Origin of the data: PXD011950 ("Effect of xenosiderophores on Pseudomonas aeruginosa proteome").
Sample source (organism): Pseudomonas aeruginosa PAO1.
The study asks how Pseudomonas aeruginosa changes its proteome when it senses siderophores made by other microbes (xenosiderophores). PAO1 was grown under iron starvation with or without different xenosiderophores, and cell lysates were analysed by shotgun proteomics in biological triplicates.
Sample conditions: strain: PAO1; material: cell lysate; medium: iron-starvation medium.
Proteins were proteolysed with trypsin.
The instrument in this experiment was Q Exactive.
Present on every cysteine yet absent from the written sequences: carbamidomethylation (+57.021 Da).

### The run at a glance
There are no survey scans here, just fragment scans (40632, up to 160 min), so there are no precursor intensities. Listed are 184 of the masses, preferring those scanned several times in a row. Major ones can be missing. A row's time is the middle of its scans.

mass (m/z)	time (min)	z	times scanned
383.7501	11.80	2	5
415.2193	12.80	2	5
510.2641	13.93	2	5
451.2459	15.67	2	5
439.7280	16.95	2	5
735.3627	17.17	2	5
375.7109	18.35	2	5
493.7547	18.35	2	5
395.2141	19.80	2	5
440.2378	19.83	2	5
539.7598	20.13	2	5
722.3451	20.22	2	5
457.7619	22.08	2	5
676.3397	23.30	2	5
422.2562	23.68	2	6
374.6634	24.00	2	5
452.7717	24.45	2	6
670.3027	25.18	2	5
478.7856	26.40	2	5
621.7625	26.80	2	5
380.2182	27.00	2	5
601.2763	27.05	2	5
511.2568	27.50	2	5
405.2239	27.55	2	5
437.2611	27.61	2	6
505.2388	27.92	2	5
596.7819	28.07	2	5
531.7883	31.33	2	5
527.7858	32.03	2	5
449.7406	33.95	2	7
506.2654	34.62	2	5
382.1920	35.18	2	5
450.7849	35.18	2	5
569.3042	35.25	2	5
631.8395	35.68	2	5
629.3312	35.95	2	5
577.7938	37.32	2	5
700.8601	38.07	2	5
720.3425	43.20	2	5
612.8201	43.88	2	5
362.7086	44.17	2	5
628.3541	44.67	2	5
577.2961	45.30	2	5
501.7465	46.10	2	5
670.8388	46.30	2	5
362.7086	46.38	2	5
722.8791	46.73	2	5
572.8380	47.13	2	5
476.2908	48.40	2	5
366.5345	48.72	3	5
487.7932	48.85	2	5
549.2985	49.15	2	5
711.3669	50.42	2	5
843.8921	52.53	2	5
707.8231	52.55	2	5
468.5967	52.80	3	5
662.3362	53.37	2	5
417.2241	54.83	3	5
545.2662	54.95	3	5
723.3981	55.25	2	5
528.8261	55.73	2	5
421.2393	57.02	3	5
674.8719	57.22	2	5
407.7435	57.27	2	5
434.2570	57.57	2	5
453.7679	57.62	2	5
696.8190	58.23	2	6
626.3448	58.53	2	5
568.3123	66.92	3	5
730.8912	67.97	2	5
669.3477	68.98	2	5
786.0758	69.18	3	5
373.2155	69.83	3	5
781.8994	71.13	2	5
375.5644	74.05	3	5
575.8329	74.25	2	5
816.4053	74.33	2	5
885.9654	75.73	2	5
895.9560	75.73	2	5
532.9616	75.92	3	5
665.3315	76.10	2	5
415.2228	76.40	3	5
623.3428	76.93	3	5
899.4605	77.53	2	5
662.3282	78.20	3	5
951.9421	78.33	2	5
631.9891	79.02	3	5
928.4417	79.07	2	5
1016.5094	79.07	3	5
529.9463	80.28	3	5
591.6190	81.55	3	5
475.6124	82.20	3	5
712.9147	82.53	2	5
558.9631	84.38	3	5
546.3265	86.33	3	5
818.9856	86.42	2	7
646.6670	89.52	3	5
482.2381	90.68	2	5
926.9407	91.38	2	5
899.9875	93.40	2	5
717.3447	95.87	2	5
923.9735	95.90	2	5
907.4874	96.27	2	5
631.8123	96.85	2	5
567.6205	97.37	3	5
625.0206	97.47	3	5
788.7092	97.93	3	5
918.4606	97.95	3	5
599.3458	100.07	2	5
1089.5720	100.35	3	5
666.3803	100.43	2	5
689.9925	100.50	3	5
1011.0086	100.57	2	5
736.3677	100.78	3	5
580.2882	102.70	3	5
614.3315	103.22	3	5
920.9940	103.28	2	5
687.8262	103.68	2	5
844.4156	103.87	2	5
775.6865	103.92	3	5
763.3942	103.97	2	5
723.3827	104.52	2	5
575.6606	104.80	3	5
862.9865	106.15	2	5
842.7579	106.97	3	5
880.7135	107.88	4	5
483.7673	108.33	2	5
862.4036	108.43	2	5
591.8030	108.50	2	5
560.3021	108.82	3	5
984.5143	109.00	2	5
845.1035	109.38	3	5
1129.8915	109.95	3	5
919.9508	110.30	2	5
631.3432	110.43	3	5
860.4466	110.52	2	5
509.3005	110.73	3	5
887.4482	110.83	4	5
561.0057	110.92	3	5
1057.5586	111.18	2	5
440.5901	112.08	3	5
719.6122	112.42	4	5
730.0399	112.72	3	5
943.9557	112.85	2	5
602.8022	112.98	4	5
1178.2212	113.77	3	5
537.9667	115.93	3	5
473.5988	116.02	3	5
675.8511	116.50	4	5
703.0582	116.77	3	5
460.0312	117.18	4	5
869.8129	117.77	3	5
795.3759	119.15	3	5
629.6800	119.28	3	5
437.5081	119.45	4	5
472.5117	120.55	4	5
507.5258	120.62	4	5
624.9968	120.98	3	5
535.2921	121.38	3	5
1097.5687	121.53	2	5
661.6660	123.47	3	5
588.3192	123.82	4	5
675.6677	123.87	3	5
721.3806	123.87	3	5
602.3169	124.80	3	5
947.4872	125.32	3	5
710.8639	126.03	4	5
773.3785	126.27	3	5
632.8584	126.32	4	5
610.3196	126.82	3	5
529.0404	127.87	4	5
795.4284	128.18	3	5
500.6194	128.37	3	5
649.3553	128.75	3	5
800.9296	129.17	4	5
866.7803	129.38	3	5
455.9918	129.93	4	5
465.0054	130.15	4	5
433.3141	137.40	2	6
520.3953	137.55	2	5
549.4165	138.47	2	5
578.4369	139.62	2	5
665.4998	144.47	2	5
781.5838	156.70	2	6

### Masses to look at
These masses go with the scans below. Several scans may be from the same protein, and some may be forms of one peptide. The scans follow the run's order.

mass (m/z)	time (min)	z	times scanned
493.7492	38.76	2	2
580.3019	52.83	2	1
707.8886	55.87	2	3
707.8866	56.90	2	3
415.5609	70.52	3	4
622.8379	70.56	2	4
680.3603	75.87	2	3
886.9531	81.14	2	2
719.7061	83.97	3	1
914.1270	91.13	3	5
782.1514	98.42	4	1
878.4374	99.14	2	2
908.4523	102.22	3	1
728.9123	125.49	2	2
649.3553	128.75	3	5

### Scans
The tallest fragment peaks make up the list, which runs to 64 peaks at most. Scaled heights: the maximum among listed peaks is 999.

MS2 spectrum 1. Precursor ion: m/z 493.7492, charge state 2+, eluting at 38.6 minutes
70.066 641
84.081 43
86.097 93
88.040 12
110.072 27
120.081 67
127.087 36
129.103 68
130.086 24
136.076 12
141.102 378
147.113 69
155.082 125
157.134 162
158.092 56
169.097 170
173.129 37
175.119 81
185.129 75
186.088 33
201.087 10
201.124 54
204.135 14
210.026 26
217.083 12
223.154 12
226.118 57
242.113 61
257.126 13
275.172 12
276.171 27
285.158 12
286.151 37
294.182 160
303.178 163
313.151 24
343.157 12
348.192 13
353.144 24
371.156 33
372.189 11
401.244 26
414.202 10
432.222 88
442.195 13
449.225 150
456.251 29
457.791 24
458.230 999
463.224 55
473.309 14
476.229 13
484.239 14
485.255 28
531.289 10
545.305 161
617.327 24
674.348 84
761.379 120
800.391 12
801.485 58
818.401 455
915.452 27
Marked peaks: {"175.119": "y1 +R", "303.178": "y2 +Q", "432.222": "y3 +E", "545.305": "y4 +L", "674.348": "y5 +E", "761.379": "y6 +S", "818.401": "y7 +G", "915.452": "y8 +P", "458.230": "y8^2+", "169.097": "b2 +AP", "226.118": "b3 +G", "313.151": "b4 +S", "442.195": "b5 +E", "158.092": "y1-NH3", "286.151": "y2-NH3", "372.189": "y6-H2O^2+", "800.391": "y7-H2O", "449.225": "y8-H2O^2+", "141.102": "a2", "285.158": "a4", "127.087": "PG-CO internal", "155.082": "PG internal", "217.083": "SE internal", "242.113": "PGS internal", "371.156": "PGSE internal", "484.239": "PGSEL internal", "70.066": "imm. P", "86.097": "imm. L/I"}
Candidates:
- APGSELEQR, confident, 99%

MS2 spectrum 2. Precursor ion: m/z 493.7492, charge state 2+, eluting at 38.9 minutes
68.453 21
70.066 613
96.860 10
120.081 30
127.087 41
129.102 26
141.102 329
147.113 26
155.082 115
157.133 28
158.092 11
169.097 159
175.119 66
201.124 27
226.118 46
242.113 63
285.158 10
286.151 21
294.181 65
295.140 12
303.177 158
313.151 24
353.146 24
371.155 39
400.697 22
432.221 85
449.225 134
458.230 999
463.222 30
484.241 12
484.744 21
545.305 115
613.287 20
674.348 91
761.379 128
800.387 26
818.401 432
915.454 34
Same precursor as scan 1 and at about the same time. The peaks in common include that scan's y2, y3, y4, y5, y6, y7, y8 and y8^2+.
Marked peaks: {"175.119": "y1 +R", "303.177": "y2 +Q", "432.221": "y3 +E", "545.305": "y4 +L", "674.348": "y5 +E", "761.379": "y6 +S", "818.401": "y7 +G", "915.454": "y8 +P", "458.230": "y8^2+", "169.097": "b2 +AP", "226.118": "b3 +G", "313.151": "b4 +S", "158.092": "y1-NH3", "286.151": "y2-NH3", "800.387": "y7-H2O", "400.697": "y7-H2O^2+", "449.225": "y8-H2O^2+", "295.140": "b4-H2O", "141.102": "a2", "285.158": "a4", "484.744": "parent-H2O^2+", "127.087": "PG-CO internal", "155.082": "PG internal", "242.113": "PGS internal", "371.155": "PGSE internal", "484.241": "PGSEL internal", "613.287": "PGSELE internal", "70.066": "imm. P"}
Candidates:
- APGSELEQR, confident, 99%

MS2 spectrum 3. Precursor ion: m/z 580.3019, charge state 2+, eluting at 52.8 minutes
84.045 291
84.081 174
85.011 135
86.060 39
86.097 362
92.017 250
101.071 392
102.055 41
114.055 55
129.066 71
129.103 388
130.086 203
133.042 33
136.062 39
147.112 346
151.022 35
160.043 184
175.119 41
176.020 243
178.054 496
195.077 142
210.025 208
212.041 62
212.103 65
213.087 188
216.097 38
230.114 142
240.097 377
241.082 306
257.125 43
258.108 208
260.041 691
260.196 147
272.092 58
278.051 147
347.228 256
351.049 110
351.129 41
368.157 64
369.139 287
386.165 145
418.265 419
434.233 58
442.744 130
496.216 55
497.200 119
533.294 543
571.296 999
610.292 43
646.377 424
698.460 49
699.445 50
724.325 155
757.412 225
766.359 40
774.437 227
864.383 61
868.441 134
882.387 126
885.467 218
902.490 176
Marked peaks: {"147.112": "y1 +K", "260.196": "y2 +L", "347.228": "y3 +S", "418.265": "y4 +A", "533.294": "y5 +D", "646.377": "y6 +L", "774.437": "y7 +Q", "902.490": "y8 +Q", "258.108": "b2 +QE", "386.165": "b3 +Q", "129.103": "y1-H2O", "130.086": "y1-NH3", "757.412": "y7-NH3", "885.467": "y8-NH3", "442.744": "y8-H2O^2+", "240.097": "b2-H2O", "241.082": "b2-NH3", "368.157": "b3-H2O", "369.139": "b3-NH3", "496.216": "b4-H2O", "497.200": "b4-NH3", "724.325": "b6-H2O", "882.387": "b8-H2O", "101.071": "a1", "230.114": "a2", "571.296": "parent-H2O^2+", "257.125": "QQ internal", "84.045": "imm. E-H2O", "84.081": "imm. K-NH3", "86.097": "imm. L/I", "102.055": "imm. E"}
Candidates:
- QEQQLDASLK, confident, 99%

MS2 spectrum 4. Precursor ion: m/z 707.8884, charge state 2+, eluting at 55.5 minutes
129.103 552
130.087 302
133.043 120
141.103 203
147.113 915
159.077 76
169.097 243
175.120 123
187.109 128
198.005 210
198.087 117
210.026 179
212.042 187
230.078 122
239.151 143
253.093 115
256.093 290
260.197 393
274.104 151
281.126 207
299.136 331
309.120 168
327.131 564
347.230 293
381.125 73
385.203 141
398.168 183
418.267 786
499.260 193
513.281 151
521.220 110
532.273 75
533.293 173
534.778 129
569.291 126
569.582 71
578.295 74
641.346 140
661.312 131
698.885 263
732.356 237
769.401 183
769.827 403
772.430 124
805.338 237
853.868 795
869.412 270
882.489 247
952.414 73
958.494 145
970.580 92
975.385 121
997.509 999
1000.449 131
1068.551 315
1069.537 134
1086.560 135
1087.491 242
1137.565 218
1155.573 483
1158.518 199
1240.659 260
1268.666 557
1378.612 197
Relative to scan 3, the neutral mass is about 255.17 Da heavier. Recurring here: that scan's y1, y2, y3, y4 and y5. Moved by the same mass: scan 3's b2 to 513.281 (b4 here), b3 to 641.346 (b5 here).
Marked peaks: {"147.113": "y1 +K", "260.197": "y2 +L", "347.230": "y3 +S", "418.267": "y4 +A", "533.293": "y5 +D", "513.281": "b4", "641.346": "b5 +Q", "769.401": "b6 +Q", "385.203": "b6^2+", "882.489": "b7 +L", "997.509": "b8 +D", "499.260": "b8^2+", "1068.551": "b9 +A", "534.778": "b9^2+", "1155.573": "b10 +S", "578.295": "b10^2+", "1268.666": "b11 +L", "129.103": "y1-H2O", "130.087": "y1-NH3", "239.151": "b2-NH3", "1137.565": "b10-H2O", "569.291": "b10-H2O^2+", "698.885": "parent-H2O^2+", "159.077": "AS internal"}
Candidates:
- VRQEQQLDASLK, confident, 99%
Likely co-fragmented peptide: EGSAAPACGYASMHAEQQEK (3+, m/z 707.97): b3 274.104, y4 532.273, y6 732.356, y7 869.412, y9 1087.491, y10 1158.518, y12 1378.612

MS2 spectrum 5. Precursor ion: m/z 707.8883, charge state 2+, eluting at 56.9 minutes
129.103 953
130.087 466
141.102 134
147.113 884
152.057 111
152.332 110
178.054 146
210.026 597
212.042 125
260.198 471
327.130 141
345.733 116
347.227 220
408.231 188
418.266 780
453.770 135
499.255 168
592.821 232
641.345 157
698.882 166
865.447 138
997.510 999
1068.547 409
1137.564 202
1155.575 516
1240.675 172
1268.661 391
The same precursor as scan 4. Shared peaks include scan 4's b8^2+, b9, b10, b11, y1, y2, y3 and y4.
Marked peaks: {"147.113": "y1 +K", "260.198": "y2 +L", "347.227": "y3 +S", "418.266": "y4 +A", "641.345": "b5", "997.510": "b8 +QLD", "499.255": "b8^2+", "1068.547": "b9 +A", "1155.575": "b10 +S", "1268.661": "b11 +L", "129.103": "y1-H2O", "130.087": "y1-NH3", "865.447": "b7-NH3", "1137.564": "b10-H2O", "1240.675": "a11", "698.882": "parent-H2O^2+"}
Candidates:
- VRQEQQLDASLK, fairly confident, 90%

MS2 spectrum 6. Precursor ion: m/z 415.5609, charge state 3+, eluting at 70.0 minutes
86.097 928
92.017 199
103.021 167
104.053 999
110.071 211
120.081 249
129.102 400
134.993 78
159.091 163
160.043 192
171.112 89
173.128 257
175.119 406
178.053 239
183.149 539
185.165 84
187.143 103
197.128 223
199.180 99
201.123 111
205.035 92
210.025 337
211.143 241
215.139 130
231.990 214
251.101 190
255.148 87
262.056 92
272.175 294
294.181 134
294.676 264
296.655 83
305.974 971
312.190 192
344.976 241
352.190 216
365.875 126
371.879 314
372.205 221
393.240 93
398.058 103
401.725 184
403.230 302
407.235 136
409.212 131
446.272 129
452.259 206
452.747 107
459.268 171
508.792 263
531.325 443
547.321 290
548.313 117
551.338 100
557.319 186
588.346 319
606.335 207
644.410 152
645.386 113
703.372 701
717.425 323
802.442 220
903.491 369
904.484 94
Marked peaks: {"175.119": "y1 +R", "403.230": "y3 +LD", "531.325": "y4 +K", "588.346": "y5 +G", "294.676": "y5^2+", "703.372": "y6 +N[+0.9840]", "352.190": "y6^2+", "802.442": "y7 +V", "401.725": "y7^2+", "903.491": "y8 +T", "508.792": "y9^2+ +L", "557.319": "y10^2+ +P", "371.879": "y10^3+", "548.313": "y10-H2O^2+", "294.181": "PLT-H2O internal", "312.190": "PLT internal", "86.097": "imm. L/I", "104.053": "imm. M"}
Candidates:
- MPLTVN[+0.9840]GKLDR, confident, 99%

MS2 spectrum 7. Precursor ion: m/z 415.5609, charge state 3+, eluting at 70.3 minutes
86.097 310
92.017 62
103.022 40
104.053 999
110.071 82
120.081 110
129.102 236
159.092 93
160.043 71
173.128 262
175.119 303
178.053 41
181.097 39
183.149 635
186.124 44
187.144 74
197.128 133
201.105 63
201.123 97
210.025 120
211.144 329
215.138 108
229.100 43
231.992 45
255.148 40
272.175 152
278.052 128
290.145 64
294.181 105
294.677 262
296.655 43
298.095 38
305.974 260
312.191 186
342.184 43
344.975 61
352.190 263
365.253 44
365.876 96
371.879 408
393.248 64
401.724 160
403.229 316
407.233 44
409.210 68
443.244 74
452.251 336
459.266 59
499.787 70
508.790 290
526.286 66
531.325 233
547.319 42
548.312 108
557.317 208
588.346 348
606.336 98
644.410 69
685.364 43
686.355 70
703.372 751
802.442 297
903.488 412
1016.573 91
The same precursor as scan 6 and at about the same time. Shared peaks include that scan's y6, y6^2+, y7, y7^2+, y8, y9^2+, y10^2+ and y10^3+.
Marked peaks: {"175.119": "y1 +R", "290.145": "y2 +D", "403.229": "y3 +L", "531.325": "y4 +K", "588.346": "y5 +G", "294.677": "y5^2+", "703.372": "y6 +N[+0.9840]", "352.190": "y6^2+", "802.442": "y7 +V", "401.724": "y7^2+", "903.488": "y8 +T", "452.251": "y8^2+", "1016.573": "y9 +L", "508.790": "y9^2+", "557.317": "y10^2+ +P", "371.879": "y10^3+", "229.100": "b2 +MP", "342.184": "b3 +L", "685.364": "y6-H2O", "443.244": "y8-H2O^2+", "499.787": "y9-H2O^2+", "548.312": "y10-H2O^2+", "201.105": "a2", "173.128": "TV-CO internal", "183.149": "PL-CO internal", "186.124": "GK internal", "187.144": "LT-CO internal", "197.128": "LT-H2O internal", "201.123": "TV internal", "211.144": "PL internal", "215.138": "LT internal", "294.181": "PLT-H2O internal", "312.191": "PLT internal", "526.286": "PLTVN[+0.9840] internal", "86.097": "imm. L/I", "104.053": "imm. M"}
Candidates:
- MPLTVN[+0.9840]GKLDR, confident, 99%

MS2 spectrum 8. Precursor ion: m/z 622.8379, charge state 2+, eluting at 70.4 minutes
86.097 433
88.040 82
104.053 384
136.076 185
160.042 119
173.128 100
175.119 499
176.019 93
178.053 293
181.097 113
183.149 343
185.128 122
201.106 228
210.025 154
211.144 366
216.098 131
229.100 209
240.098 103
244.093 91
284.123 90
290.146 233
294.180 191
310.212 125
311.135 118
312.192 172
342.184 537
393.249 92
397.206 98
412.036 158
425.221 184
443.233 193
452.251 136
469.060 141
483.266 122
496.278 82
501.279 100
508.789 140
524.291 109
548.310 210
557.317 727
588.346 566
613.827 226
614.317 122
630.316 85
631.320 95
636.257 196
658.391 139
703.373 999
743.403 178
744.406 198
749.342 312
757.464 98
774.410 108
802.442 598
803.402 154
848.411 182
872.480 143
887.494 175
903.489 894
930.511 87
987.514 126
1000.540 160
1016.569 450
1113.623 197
The same neutral mass as scan 6, in a different charge state and at about the same time. The peaks in common include scan 6's y1, y5, y6, y7, y8, y9^2+ and y10^2+.
Marked peaks: {"175.119": "y1 +R", "290.146": "y2 +D", "588.346": "y5 +GKL", "703.373": "y6 +N[+0.9840]", "802.442": "y7 +V", "903.489": "y8 +T", "452.251": "y8^2+", "1016.569": "y9 +L", "508.789": "y9^2+", "1113.623": "y10 +P", "557.317": "y10^2+", "229.100": "b2 +MP", "342.184": "b3 +L", "443.233": "b4 +T", "548.310": "y10-H2O^2+", "425.221": "b4-H2O", "524.291": "b5-H2O", "201.106": "a2", "613.827": "parent-H2O^2+", "183.149": "PL-CO internal", "211.144": "PL internal", "294.180": "PLT-H2O internal", "312.192": "PLT internal", "86.097": "imm. L/I", "88.040": "imm. D", "104.053": "imm. M"}
Candidates:
- MPLTVN[+0.9840]GKLDR, confident, 99%

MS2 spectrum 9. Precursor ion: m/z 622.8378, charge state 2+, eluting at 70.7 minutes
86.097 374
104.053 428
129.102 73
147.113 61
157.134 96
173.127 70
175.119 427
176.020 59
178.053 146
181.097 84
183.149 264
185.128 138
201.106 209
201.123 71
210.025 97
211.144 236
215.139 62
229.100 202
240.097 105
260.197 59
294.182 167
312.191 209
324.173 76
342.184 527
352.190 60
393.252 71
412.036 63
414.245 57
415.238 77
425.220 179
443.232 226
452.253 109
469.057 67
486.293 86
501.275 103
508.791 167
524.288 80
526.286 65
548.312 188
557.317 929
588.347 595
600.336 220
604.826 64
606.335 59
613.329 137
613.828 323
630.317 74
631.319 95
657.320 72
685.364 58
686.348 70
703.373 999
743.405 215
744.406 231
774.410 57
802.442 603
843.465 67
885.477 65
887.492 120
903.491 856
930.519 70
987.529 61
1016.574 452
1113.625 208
The same neutral mass as scan 6, at another charge. Shared peaks include scan 6's y1, y5, y6, y6^2+, y7, y8, y9^2+ and y10^2+.
Marked peaks: {"175.119": "y1 +R", "588.347": "y5", "703.373": "y6 +N[+0.9840]", "352.190": "y6^2+", "802.442": "y7 +V", "903.491": "y8 +T", "452.253": "y8^2+", "1016.574": "y9 +L", "508.791": "y9^2+", "1113.625": "y10 +P", "557.317": "y10^2+", "229.100": "b2 +MP", "342.184": "b3 +L", "443.232": "b4 +T", "685.364": "y6-H2O", "686.348": "y6-NH3", "885.477": "y8-H2O", "548.312": "y10-H2O^2+", "324.173": "b3-H2O", "425.220": "b4-H2O", "524.288": "b5-H2O", "201.106": "a2", "415.238": "a4", "613.828": "parent-H2O^2+", "173.127": "TV-CO internal", "183.149": "PL-CO internal", "201.123": "TV internal", "211.144": "PL internal", "215.139": "LT internal", "294.182": "PLT-H2O internal", "312.191": "PLT internal", "526.286": "PLTVN[+0.9840] internal", "86.097": "imm. L/I", "104.053": "imm. M"}
Candidates:
- MPLTVN[+0.9840]GKLDR, confident, 99%

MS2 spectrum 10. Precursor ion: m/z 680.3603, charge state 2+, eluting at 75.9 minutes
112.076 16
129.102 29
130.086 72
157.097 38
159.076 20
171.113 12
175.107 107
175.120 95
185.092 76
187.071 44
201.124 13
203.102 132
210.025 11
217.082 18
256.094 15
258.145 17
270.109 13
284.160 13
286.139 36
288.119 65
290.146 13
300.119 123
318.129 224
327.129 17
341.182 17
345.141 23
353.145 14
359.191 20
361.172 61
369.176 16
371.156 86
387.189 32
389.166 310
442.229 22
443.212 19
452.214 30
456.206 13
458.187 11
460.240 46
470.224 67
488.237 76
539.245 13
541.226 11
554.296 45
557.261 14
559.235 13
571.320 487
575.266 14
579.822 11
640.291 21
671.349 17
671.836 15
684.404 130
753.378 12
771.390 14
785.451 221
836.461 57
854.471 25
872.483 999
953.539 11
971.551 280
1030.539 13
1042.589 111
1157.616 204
Marked peaks: {"175.120": "y1 +R", "290.146": "y2 +D", "571.320": "y5 +PLA", "684.404": "y6 +I", "785.451": "y7 +T", "872.483": "y8 +S", "971.551": "y9 +V", "1042.589": "y10 +A", "1157.616": "y11 +D", "203.102": "b2 +TT", "318.129": "b3 +D", "389.166": "b4 +A", "488.237": "b5 +V", "575.266": "b6 +S", "554.296": "y5-NH3", "854.471": "y8-H2O", "953.539": "y9-H2O", "185.092": "b2-H2O", "300.119": "b3-H2O", "371.156": "b4-H2O", "470.224": "b5-H2O", "557.261": "b6-H2O", "771.390": "b8-H2O", "175.107": "a2", "361.172": "a4", "460.240": "a5", "671.349": "parent-H2O^2+", "159.076": "DA-CO internal", "171.113": "AV internal", "187.071": "DA internal", "217.082": "TD internal", "258.145": "AVS internal", "270.109": "TDA-H2O internal", "286.139": "DAV internal", "288.119": "TDA internal", "359.191": "AVST internal", "387.189": "TDAV internal"}
Candidates:
- TTDAVSTIPLADR, confident, 99%

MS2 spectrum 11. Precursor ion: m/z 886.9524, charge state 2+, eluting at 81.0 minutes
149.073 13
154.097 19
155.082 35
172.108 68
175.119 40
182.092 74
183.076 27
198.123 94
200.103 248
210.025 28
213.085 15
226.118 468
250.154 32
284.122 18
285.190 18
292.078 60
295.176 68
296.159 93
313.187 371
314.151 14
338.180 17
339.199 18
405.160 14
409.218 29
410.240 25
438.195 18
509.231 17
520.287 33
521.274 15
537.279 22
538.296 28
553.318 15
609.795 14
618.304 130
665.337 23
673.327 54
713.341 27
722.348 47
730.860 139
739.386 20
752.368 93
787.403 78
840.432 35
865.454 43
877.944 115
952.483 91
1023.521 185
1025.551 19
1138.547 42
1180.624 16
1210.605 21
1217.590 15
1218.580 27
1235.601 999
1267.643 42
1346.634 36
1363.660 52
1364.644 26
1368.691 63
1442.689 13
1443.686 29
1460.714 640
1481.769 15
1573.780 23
Marked peaks: {"175.119": "y1 +R", "338.180": "y2 +Y", "409.218": "y3 +A", "537.279": "y4 +Q", "665.337": "y5 +Q", "752.368": "y6 +S", "865.454": "y7 +L", "952.483": "y8 +S", "1023.521": "y9 +A", "1138.547": "y10 +D", "1235.601": "y11 +P", "618.304": "y11^2+", "1363.660": "y12 +Q", "1460.714": "y13 +P", "730.860": "y13^2+", "787.403": "y14^2+ +L", "200.103": "b2 +QA", "313.187": "b3 +L", "410.240": "b4 +P", "538.296": "b5 +Q", "1217.590": "y11-H2O", "1218.580": "y11-NH3", "609.795": "y11-NH3^2+", "1346.634": "y12-NH3", "673.327": "y12-H2O^2+", "1442.689": "y13-H2O", "1443.686": "y13-NH3", "722.348": "y13-NH3^2+", "182.092": "b2-H2O", "183.076": "b2-NH3", "295.176": "b3-H2O", "296.159": "b3-NH3", "520.287": "b5-H2O", "521.274": "b5-NH3", "172.108": "a2", "285.190": "a3", "877.944": "parent-H2O^2+", "198.123": "PQ-CO internal", "213.085": "PD internal", "226.118": "PQ internal", "284.122": "PDA internal", "438.195": "PQPD internal"}
Candidates:
- QALPQPDASLSQQAYR, confident, 99%
Likely co-fragmented peptide: MCITGGEALTGEHLQR (2+, m/z 886.92): b2 292.078, b3 405.160, y4 553.318, y6 739.386, y7 840.432, y12 1267.643, y13 1368.691, y14 1481.769

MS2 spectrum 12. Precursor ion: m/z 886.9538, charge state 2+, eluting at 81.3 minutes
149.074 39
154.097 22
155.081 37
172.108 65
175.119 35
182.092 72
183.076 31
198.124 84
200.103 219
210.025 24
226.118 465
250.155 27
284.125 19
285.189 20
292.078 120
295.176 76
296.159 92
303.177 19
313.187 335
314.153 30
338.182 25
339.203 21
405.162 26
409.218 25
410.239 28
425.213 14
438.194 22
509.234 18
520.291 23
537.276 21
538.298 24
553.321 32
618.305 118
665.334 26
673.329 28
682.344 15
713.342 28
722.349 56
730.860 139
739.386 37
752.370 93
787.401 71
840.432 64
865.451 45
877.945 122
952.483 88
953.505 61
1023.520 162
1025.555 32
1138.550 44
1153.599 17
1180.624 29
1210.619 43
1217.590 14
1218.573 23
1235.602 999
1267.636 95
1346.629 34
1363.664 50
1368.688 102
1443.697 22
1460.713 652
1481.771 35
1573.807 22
Same precursor as scan 11 and at about the same time. The peaks in common include that scan's y9, y10, y11, y11^2+, y12, y13, y13^2+ and y14^2+.
Marked peaks: {"175.119": "y1 +R", "338.182": "y2 +Y", "409.218": "y3 +A", "537.276": "y4 +Q", "665.334": "y5 +Q", "752.370": "y6 +S", "865.451": "y7 +L", "952.483": "y8 +S", "1023.520": "y9 +A", "1138.550": "y10 +D", "1235.602": "y11 +P", "618.305": "y11^2+", "1363.664": "y12 +Q", "1460.713": "y13 +P", "730.860": "y13^2+", "1573.807": "y14 +L", "787.401": "y14^2+", "200.103": "b2 +QA", "313.187": "b3 +L", "410.239": "b4 +P", "538.298": "b5 +Q", "1217.590": "y11-H2O", "1218.573": "y11-NH3", "1346.629": "y12-NH3", "673.329": "y12-H2O^2+", "1443.697": "y13-NH3", "722.349": "y13-NH3^2+", "182.092": "b2-H2O", "183.076": "b2-NH3", "295.176": "b3-H2O", "296.159": "b3-NH3", "520.291": "b5-H2O", "172.108": "a2", "285.189": "a3", "877.945": "parent-H2O^2+", "198.124": "PQ-CO internal", "226.118": "PQ internal", "284.125": "PDA internal", "339.203": "LPQ internal", "509.234": "PQPDA internal"}
Candidates:
- QALPQPDASLSQQAYR, confident, 99%
Likely co-fragmented peptide: MCITGGEALTGEHLQR (2+, m/z 886.92): b2 292.078, y2 303.177, b3 405.162, y4 553.321, y6 739.386, y7 840.432, y10 1153.599, y11 1210.619, y12 1267.636, y13 1368.688, y14 1481.771

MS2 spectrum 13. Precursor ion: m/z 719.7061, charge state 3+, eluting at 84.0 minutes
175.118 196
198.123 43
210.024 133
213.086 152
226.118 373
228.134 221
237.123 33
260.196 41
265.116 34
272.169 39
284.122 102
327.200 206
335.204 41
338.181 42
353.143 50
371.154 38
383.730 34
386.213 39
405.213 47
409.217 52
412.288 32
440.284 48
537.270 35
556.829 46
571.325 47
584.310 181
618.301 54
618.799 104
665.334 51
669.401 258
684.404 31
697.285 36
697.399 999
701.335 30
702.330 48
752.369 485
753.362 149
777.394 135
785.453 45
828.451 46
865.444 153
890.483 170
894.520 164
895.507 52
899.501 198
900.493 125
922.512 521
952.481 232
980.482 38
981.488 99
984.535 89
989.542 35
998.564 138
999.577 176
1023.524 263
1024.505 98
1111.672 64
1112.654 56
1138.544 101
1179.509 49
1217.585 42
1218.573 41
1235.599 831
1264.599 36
Compared with scan 12, the neutral mass is about 384.20 Da heavier. Shared peaks include that scan's y5, y6, y7, y8, y9, y10, y11 and y11^2+. Shifted by that mass: that scan's b2 to 584.310 (b5 here), b3 to 697.399 (b6 here), b5 to 922.512 (b8 here).
Marked peaks: {"175.118": "y1 +R", "338.181": "y2 +Y", "409.217": "y3 +A", "537.270": "y4 +Q", "665.334": "y5 +Q", "752.369": "y6 +S", "865.444": "y7 +L", "952.481": "y8 +S", "1023.524": "y9 +A", "1138.544": "y10 +D", "1235.599": "y11 +P", "618.301": "y11^2+", "584.310": "b5", "697.399": "b6 +L", "922.512": "b8 +PQ", "1217.585": "y11-H2O", "1218.573": "y11-NH3", "669.401": "a6", "198.123": "PQ-CO internal", "213.086": "PD internal", "226.118": "PQ internal", "284.122": "PDA internal", "371.154": "PDAS internal"}
Candidates:
- LDRQALPQPDASLSQQAYR, confident, 99%

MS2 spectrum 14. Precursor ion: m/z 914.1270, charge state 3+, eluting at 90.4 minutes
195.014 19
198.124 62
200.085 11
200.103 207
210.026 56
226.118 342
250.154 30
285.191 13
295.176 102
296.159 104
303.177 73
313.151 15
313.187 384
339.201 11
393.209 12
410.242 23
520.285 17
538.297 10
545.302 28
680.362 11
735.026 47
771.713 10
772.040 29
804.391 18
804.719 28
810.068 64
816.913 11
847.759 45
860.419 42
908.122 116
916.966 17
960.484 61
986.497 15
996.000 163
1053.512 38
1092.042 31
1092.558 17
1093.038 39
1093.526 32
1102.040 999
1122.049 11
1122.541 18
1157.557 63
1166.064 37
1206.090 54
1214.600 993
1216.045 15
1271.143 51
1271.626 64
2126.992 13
Compared with scan 12, this peptide measures about 967.47 Da heavier. Shared peaks include scan 12's b2, b3, b4 and b5. Moved by the same mass, divided by the ion's charge: scan 12's y11^2+ to 1102.040 (y20^2+ here), y13^2+ to 1214.600 (y22^2+ here), y14^2+ to 1271.143 (y23^2+ here).
Marked peaks: {"303.177": "y2 +QR", "545.302": "y4 +LE", "986.497": "y9", "816.913": "y14^2+", "860.419": "y15^2+ +S", "916.966": "y16^2+ +L", "960.484": "y17^2+ +S", "996.000": "y18^2+ +A", "1053.512": "y19^2+ +D", "1102.040": "y20^2+ +P", "1166.064": "y21^2+ +Q", "1214.600": "y22^2+ +P", "810.068": "y22^3+", "1271.143": "y23^2+ +L", "847.759": "y23^3+", "200.103": "b2 +QA", "313.187": "b3 +L", "410.242": "b4 +P", "538.297": "b5 +Q", "1093.038": "y20-H2O^2+", "1093.526": "y20-NH3^2+", "1157.557": "y21-NH3^2+", "1206.090": "y22-NH3^2+", "295.176": "b3-H2O", "296.159": "b3-NH3", "393.209": "b4-NH3", "520.285": "b5-H2O", "804.391": "b8-NH3", "285.191": "a3", "908.122": "parent-H2O^3+", "198.124": "PQ-CO internal", "226.118": "PQ internal", "313.151": "APGS internal", "339.201": "LPQ internal"}
Candidates:
- QALPQPDASLSQQAYRAPGSELEQR, confident, 99%

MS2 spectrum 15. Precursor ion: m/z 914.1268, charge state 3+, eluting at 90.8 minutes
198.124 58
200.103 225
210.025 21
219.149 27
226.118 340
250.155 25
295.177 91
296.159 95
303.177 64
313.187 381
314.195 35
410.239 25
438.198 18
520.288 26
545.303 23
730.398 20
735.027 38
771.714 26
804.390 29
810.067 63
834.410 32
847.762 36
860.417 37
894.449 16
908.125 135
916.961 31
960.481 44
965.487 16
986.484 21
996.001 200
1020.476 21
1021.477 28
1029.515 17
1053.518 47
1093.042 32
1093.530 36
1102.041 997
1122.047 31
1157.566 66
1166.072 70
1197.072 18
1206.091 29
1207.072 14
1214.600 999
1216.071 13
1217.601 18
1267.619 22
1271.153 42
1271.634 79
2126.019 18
The same precursor as scan 14 and at about the same time. Recurring here: scan 14's y17^2+, y18^2+, y19^2+, y20^2+, y21^2+, y22^2+, y22^3+ and y23^3+.
Marked peaks: {"303.177": "y2 +QR", "545.303": "y4 +LE", "986.484": "y9", "860.417": "y15^2+", "916.961": "y16^2+ +L", "960.481": "y17^2+ +S", "996.001": "y18^2+ +A", "1053.518": "y19^2+ +D", "1102.041": "y20^2+ +P", "1166.072": "y21^2+ +Q", "1214.600": "y22^2+ +P", "810.067": "y22^3+", "847.762": "y23^3+ +L", "200.103": "b2 +QA", "313.187": "b3 +L", "410.239": "b4 +P", "1093.042": "y20-H2O^2+", "1093.530": "y20-NH3^2+", "1157.566": "y21-NH3^2+", "1206.091": "y22-NH3^2+", "295.177": "b3-H2O", "296.159": "b3-NH3", "520.288": "b5-H2O", "804.390": "b8-NH3", "908.125": "parent-H2O^3+", "198.124": "PQ-CO internal", "226.118": "PQ internal", "438.198": "PQPD internal"}
Candidates:
- QALPQPDASLSQQAYRAPGSELEQR, confident, 99%

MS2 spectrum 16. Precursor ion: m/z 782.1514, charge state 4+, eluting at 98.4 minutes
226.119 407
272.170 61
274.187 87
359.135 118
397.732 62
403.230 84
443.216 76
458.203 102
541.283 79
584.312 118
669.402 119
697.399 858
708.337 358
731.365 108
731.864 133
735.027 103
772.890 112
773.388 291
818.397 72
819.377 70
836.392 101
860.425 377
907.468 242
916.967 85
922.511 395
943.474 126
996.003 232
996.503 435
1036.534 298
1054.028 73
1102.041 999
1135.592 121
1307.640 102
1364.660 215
Marked peaks: {"818.397": "y7", "860.425": "y15^2+", "916.967": "y16^2+ +L", "996.003": "y18^2+ +AS", "1102.041": "y20^2+ +PD", "735.027": "y20^3+", "584.312": "b5", "697.399": "b6 +L", "397.732": "b7^2+ +P", "922.511": "b8 +Q", "669.402": "a6", "226.119": "PQ internal", "996.503": "y18^2+ isotope"}
Candidates:
- LDRQALPQPDASLSQQAYRAPGSELEQR as its M+1 isotope, fairly confident, 90%

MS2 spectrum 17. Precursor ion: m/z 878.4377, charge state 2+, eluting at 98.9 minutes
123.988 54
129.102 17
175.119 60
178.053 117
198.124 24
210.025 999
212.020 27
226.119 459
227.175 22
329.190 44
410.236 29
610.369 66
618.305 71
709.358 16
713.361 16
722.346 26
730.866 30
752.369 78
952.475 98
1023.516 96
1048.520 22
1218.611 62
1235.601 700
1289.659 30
Relative to scan 11, the neutral mass is about 17.03 Da lighter. Shared peaks include scan 11's y1, y6, y8, y9, y11, y11^2+ and y13^2+.
Marked peaks: {"175.119": "y1 +R", "752.369": "y6", "952.475": "y8 +SL", "1023.516": "y9 +A", "1235.601": "y11 +PD", "618.305": "y11^2+", "730.866": "y13^2+ +PQ", "722.346": "y13-NH3^2+"}
Candidates:
- [-17.0265]-QALPQPDASLSQQAYR, fairly confident, 90%

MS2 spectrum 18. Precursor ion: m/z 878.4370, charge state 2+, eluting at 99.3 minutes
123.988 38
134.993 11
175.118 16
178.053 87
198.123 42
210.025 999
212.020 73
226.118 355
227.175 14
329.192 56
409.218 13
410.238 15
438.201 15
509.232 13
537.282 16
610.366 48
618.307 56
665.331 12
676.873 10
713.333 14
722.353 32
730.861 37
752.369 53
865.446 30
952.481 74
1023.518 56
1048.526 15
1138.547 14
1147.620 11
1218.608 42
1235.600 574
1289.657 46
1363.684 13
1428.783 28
The same precursor as scan 17 and at about the same time. Shared peaks include that scan's y1, y6, y8, y9, y11, y11^2+ and y13^2+.
Marked peaks: {"175.118": "y1 +R", "409.218": "y3 +AY", "537.282": "y4 +Q", "665.331": "y5 +Q", "752.369": "y6 +S", "865.446": "y7 +L", "952.481": "y8 +S", "1023.518": "y9 +A", "1138.547": "y10 +D", "1235.600": "y11 +P", "618.307": "y11^2+", "730.861": "y13^2+ +PQ", "722.353": "y13-NH3^2+", "410.238": "ALPQ internal", "438.201": "PQPD internal", "509.232": "PQPDA internal"}
Candidates:
- [-17.0265]-QALPQPDASLSQQAYR, confident, 99%

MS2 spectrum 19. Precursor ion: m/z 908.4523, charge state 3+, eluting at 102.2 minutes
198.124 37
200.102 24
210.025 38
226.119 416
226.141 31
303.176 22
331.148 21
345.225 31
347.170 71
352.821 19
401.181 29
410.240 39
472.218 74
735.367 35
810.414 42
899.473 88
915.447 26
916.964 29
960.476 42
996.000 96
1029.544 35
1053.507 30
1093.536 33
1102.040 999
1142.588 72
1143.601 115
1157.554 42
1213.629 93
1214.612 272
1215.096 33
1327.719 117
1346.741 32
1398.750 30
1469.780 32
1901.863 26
Against scan 15, this peptide measures about 17.02 Da lighter. Shared peaks include that scan's y2, y16^2+, y17^2+, y18^2+, y19^2+ and y20^2+.
Marked peaks: {"303.176": "y2 +QR", "915.447": "y8", "1142.588": "y10 +RA", "916.964": "y16^2+", "960.476": "y17^2+ +S", "996.000": "y18^2+ +A", "1053.507": "y19^2+ +D", "1102.040": "y20^2+ +P", "1093.536": "y20-NH3^2+", "1157.554": "y21-NH3^2+", "198.124": "PQ-CO internal", "200.102": "QA internal", "226.119": "PQ internal", "410.240": "ALPQ internal"}
Candidates:
- [-17.0265]-QALPQPDASLSQQAYRAPGSELEQR, fairly confident, 90%

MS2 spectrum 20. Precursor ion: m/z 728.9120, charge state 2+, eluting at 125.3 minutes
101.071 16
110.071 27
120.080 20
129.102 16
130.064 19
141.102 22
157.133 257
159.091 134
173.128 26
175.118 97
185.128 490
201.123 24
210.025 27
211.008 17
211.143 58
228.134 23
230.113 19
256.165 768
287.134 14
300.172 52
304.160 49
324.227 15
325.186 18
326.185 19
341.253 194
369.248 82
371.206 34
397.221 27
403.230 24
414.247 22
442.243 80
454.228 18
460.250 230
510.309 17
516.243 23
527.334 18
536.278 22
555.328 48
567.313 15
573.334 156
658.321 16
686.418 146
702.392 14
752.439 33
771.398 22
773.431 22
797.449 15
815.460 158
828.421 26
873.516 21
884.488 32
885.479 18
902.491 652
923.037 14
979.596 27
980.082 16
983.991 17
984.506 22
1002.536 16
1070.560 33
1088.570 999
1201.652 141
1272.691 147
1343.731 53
Marked peaks: {"175.118": "y1 +R", "304.160": "y2 +E", "403.230": "y3 +V", "460.250": "y4 +G", "573.334": "y5 +L", "686.418": "y6 +I", "815.460": "y7 +E", "902.491": "y8 +S", "1088.570": "y9 +W", "1201.652": "y10 +I", "1272.691": "y11 +A", "1343.731": "y12 +A", "185.128": "b2 +IA", "256.165": "b3 +A", "369.248": "b4 +I", "555.328": "b5 +W", "771.398": "b7 +SE", "884.488": "b8 +I", "287.134": "y2-NH3", "442.243": "y4-H2O", "797.449": "y7-H2O", "1070.560": "y9-H2O", "536.278": "y9-NH3^2+", "157.133": "a2", "341.253": "a4", "527.334": "a5", "300.172": "IW internal", "371.206": "AIW internal", "516.243": "IWSE internal", "159.091": "imm. W"}
Candidates:
- IAAIWSEILGVER, confident, 99%

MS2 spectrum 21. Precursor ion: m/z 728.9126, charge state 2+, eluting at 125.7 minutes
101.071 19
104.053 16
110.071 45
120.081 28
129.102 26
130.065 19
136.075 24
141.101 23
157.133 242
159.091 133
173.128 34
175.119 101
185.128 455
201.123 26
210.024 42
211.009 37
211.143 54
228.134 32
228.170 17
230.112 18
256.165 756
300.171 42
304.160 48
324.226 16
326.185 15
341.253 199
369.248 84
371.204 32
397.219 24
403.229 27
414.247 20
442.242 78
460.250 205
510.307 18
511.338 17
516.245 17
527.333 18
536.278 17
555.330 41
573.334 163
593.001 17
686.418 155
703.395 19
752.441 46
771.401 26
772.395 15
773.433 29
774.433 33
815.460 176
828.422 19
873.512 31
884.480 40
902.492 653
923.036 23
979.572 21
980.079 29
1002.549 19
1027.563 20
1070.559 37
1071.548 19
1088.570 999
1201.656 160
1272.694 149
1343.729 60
The same precursor as scan 20 and at about the same time. Recurring here: scan 20's y5, y6, y7, y8, y9, y10, y11 and y12.
Marked peaks: {"175.119": "y1 +R", "304.160": "y2 +E", "403.229": "y3 +V", "460.250": "y4 +G", "573.334": "y5 +L", "686.418": "y6 +I", "815.460": "y7 +E", "902.492": "y8 +S", "1088.570": "y9 +W", "1201.656": "y10 +I", "1272.694": "y11 +A", "1343.729": "y12 +A", "185.128": "b2 +IA", "256.165": "b3 +A", "369.248": "b4 +I", "555.330": "b5 +W", "771.401": "b7 +SE", "884.480": "b8 +I", "442.242": "y4-H2O", "1070.559": "y9-H2O", "1071.548": "y9-NH3", "536.278": "y9-NH3^2+", "157.133": "a2", "228.170": "a3", "341.253": "a4", "527.333": "a5", "300.171": "IW internal", "371.204": "AIW internal", "516.245": "IWSE internal", "159.091": "imm. W"}
Candidates:
- IAAIWSEILGVER, confident, 99%

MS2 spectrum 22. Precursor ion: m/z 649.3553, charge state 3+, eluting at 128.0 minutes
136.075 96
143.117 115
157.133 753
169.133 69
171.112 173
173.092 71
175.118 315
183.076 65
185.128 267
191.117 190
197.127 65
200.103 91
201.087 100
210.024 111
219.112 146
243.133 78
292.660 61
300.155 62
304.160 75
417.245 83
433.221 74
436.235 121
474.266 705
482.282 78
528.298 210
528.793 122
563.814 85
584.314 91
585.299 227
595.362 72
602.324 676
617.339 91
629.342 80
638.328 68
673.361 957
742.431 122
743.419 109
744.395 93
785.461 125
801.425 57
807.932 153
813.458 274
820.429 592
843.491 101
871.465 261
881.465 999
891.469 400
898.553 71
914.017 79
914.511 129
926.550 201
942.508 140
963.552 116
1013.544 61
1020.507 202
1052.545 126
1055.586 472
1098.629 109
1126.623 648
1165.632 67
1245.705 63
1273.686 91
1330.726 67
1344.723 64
Marked peaks: {"175.118": "y1 +R", "304.160": "y2 +E", "417.245": "y3 +L", "474.266": "y4 +G", "602.324": "y5 +Q", "673.361": "y6 +A", "820.429": "y7 +F", "891.469": "y8 +A", "1020.507": "y9 +E", "807.932": "y14^2+", "881.465": "y15^2+ +F", "185.128": "b2 +AL", "617.339": "b5 +FER", "813.458": "b7 +PV", "926.550": "b8 +L", "1055.586": "b9 +E", "528.298": "b9^2+", "1126.623": "b10 +A", "563.814": "b10^2+", "1273.686": "b11 +F", "1344.723": "b12 +A", "584.314": "y5-H2O", "585.299": "y5-NH3", "292.660": "y5-H2O^2+", "157.133": "a2", "785.461": "a7", "898.553": "a8", "1098.629": "a10", "143.117": "GL-CO internal", "169.133": "PV-CO internal", "171.112": "GL internal", "173.092": "EA-CO internal", "183.076": "EA-H2O internal", "191.117": "AF-CO internal", "197.127": "PV internal", "200.103": "AQ internal", "201.087": "EA internal", "219.112": "AF internal", "243.133": "LE internal", "300.155": "GLE internal", "433.221": "FER internal"}
Candidates:
- ALFERPVLEAFAQGLER, confident, 99%

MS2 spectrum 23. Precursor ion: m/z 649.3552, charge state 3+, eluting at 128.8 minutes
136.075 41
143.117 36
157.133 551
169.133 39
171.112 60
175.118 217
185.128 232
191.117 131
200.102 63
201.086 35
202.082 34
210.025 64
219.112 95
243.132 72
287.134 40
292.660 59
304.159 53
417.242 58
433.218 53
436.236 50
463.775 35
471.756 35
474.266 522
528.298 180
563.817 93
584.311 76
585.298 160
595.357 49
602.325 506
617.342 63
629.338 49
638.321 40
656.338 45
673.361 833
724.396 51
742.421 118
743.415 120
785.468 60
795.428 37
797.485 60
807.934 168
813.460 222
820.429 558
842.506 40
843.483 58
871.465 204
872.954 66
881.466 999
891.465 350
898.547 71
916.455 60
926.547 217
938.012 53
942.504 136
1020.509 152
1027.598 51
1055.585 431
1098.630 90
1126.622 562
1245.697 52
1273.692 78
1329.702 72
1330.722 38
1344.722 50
Same precursor as scan 22. The peaks in common include that scan's y4, y5, y6, y7, y8, y9, y14^2+ and y15^2+.
Marked peaks: {"175.118": "y1 +R", "304.159": "y2 +E", "417.242": "y3 +L", "474.266": "y4 +G", "602.325": "y5 +Q", "673.361": "y6 +A", "820.429": "y7 +F", "891.465": "y8 +A", "1020.509": "y9 +E", "1329.702": "y12 +PVL", "743.415": "y13^2+ +R", "807.934": "y14^2+ +E", "881.466": "y15^2+ +F", "938.012": "y16^2+ +L", "185.128": "b2 +AL", "617.342": "b5 +FER", "813.460": "b7 +PV", "926.547": "b8 +L", "463.775": "b8^2+", "1055.585": "b9 +E", "528.298": "b9^2+", "1126.622": "b10 +A", "563.817": "b10^2+", "1273.692": "b11 +F", "1344.722": "b12 +A", "287.134": "y2-NH3", "584.311": "y5-H2O", "585.298": "y5-NH3", "292.660": "y5-H2O^2+", "656.338": "y6-NH3", "872.954": "y15-NH3^2+", "157.133": "a2", "785.468": "a7", "898.547": "a8", "1027.598": "a9", "1098.630": "a10", "1245.697": "a11", "143.117": "GL-CO internal", "171.112": "GL internal", "191.117": "AF-CO internal", "200.102": "AQ internal", "201.086": "EA internal", "219.112": "AF internal", "243.132": "LE internal", "433.218": "FER internal"}
Candidates:
- ALFERPVLEAFAQGLER, confident, 99%

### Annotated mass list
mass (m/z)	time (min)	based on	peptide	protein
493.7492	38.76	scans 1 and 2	APGSELEQR	pvdD
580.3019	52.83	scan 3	QEQQLDASLK	pvdD
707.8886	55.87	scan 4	VRQEQQLDASLK	pvdD
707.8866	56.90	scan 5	VRQEQQLDASLK	pvdD
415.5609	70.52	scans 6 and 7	MPLTVN[+0.9840]GKLDR	pvdD
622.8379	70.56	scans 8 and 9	MPLTVN[+0.9840]GKLDR	pvdD
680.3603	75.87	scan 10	TTDAVSTIPLADR	pvdD
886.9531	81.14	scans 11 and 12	QALPQPDASLSQQAYR	pvdD
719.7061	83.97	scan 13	LDRQALPQPDASLSQQAYR	pvdD
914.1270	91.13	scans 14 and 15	QALPQPDASLSQQAYRAPGSELEQR	pvdD
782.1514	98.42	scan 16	LDRQALPQPDASLSQQAYRAPGSELEQR as its M+1 isotope	pvdD
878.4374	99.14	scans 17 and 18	[-17.0265]-QALPQPDASLSQQAYR	pvdD
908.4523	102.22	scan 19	[-17.0265]-QALPQPDASLSQQAYRAPGSELEQR	pvdD
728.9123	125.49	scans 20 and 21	IAAIWSEILGVER	pvdD
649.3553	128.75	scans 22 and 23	ALFERPVLEAFAQGLER	pvdD

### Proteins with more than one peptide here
- Scans 1, 2, 3, 4, 5, 6, 7, 8, 9, 10, 11, 12, 13, 14, 15, 16, 17, 18, 19, 20, 21, 22 and 23: 11 peptides of Pyoverdine synthetase D (pvdD, Q9I182). These scans cover residues 992-1040 and 1064-1105 of its 2448 residues.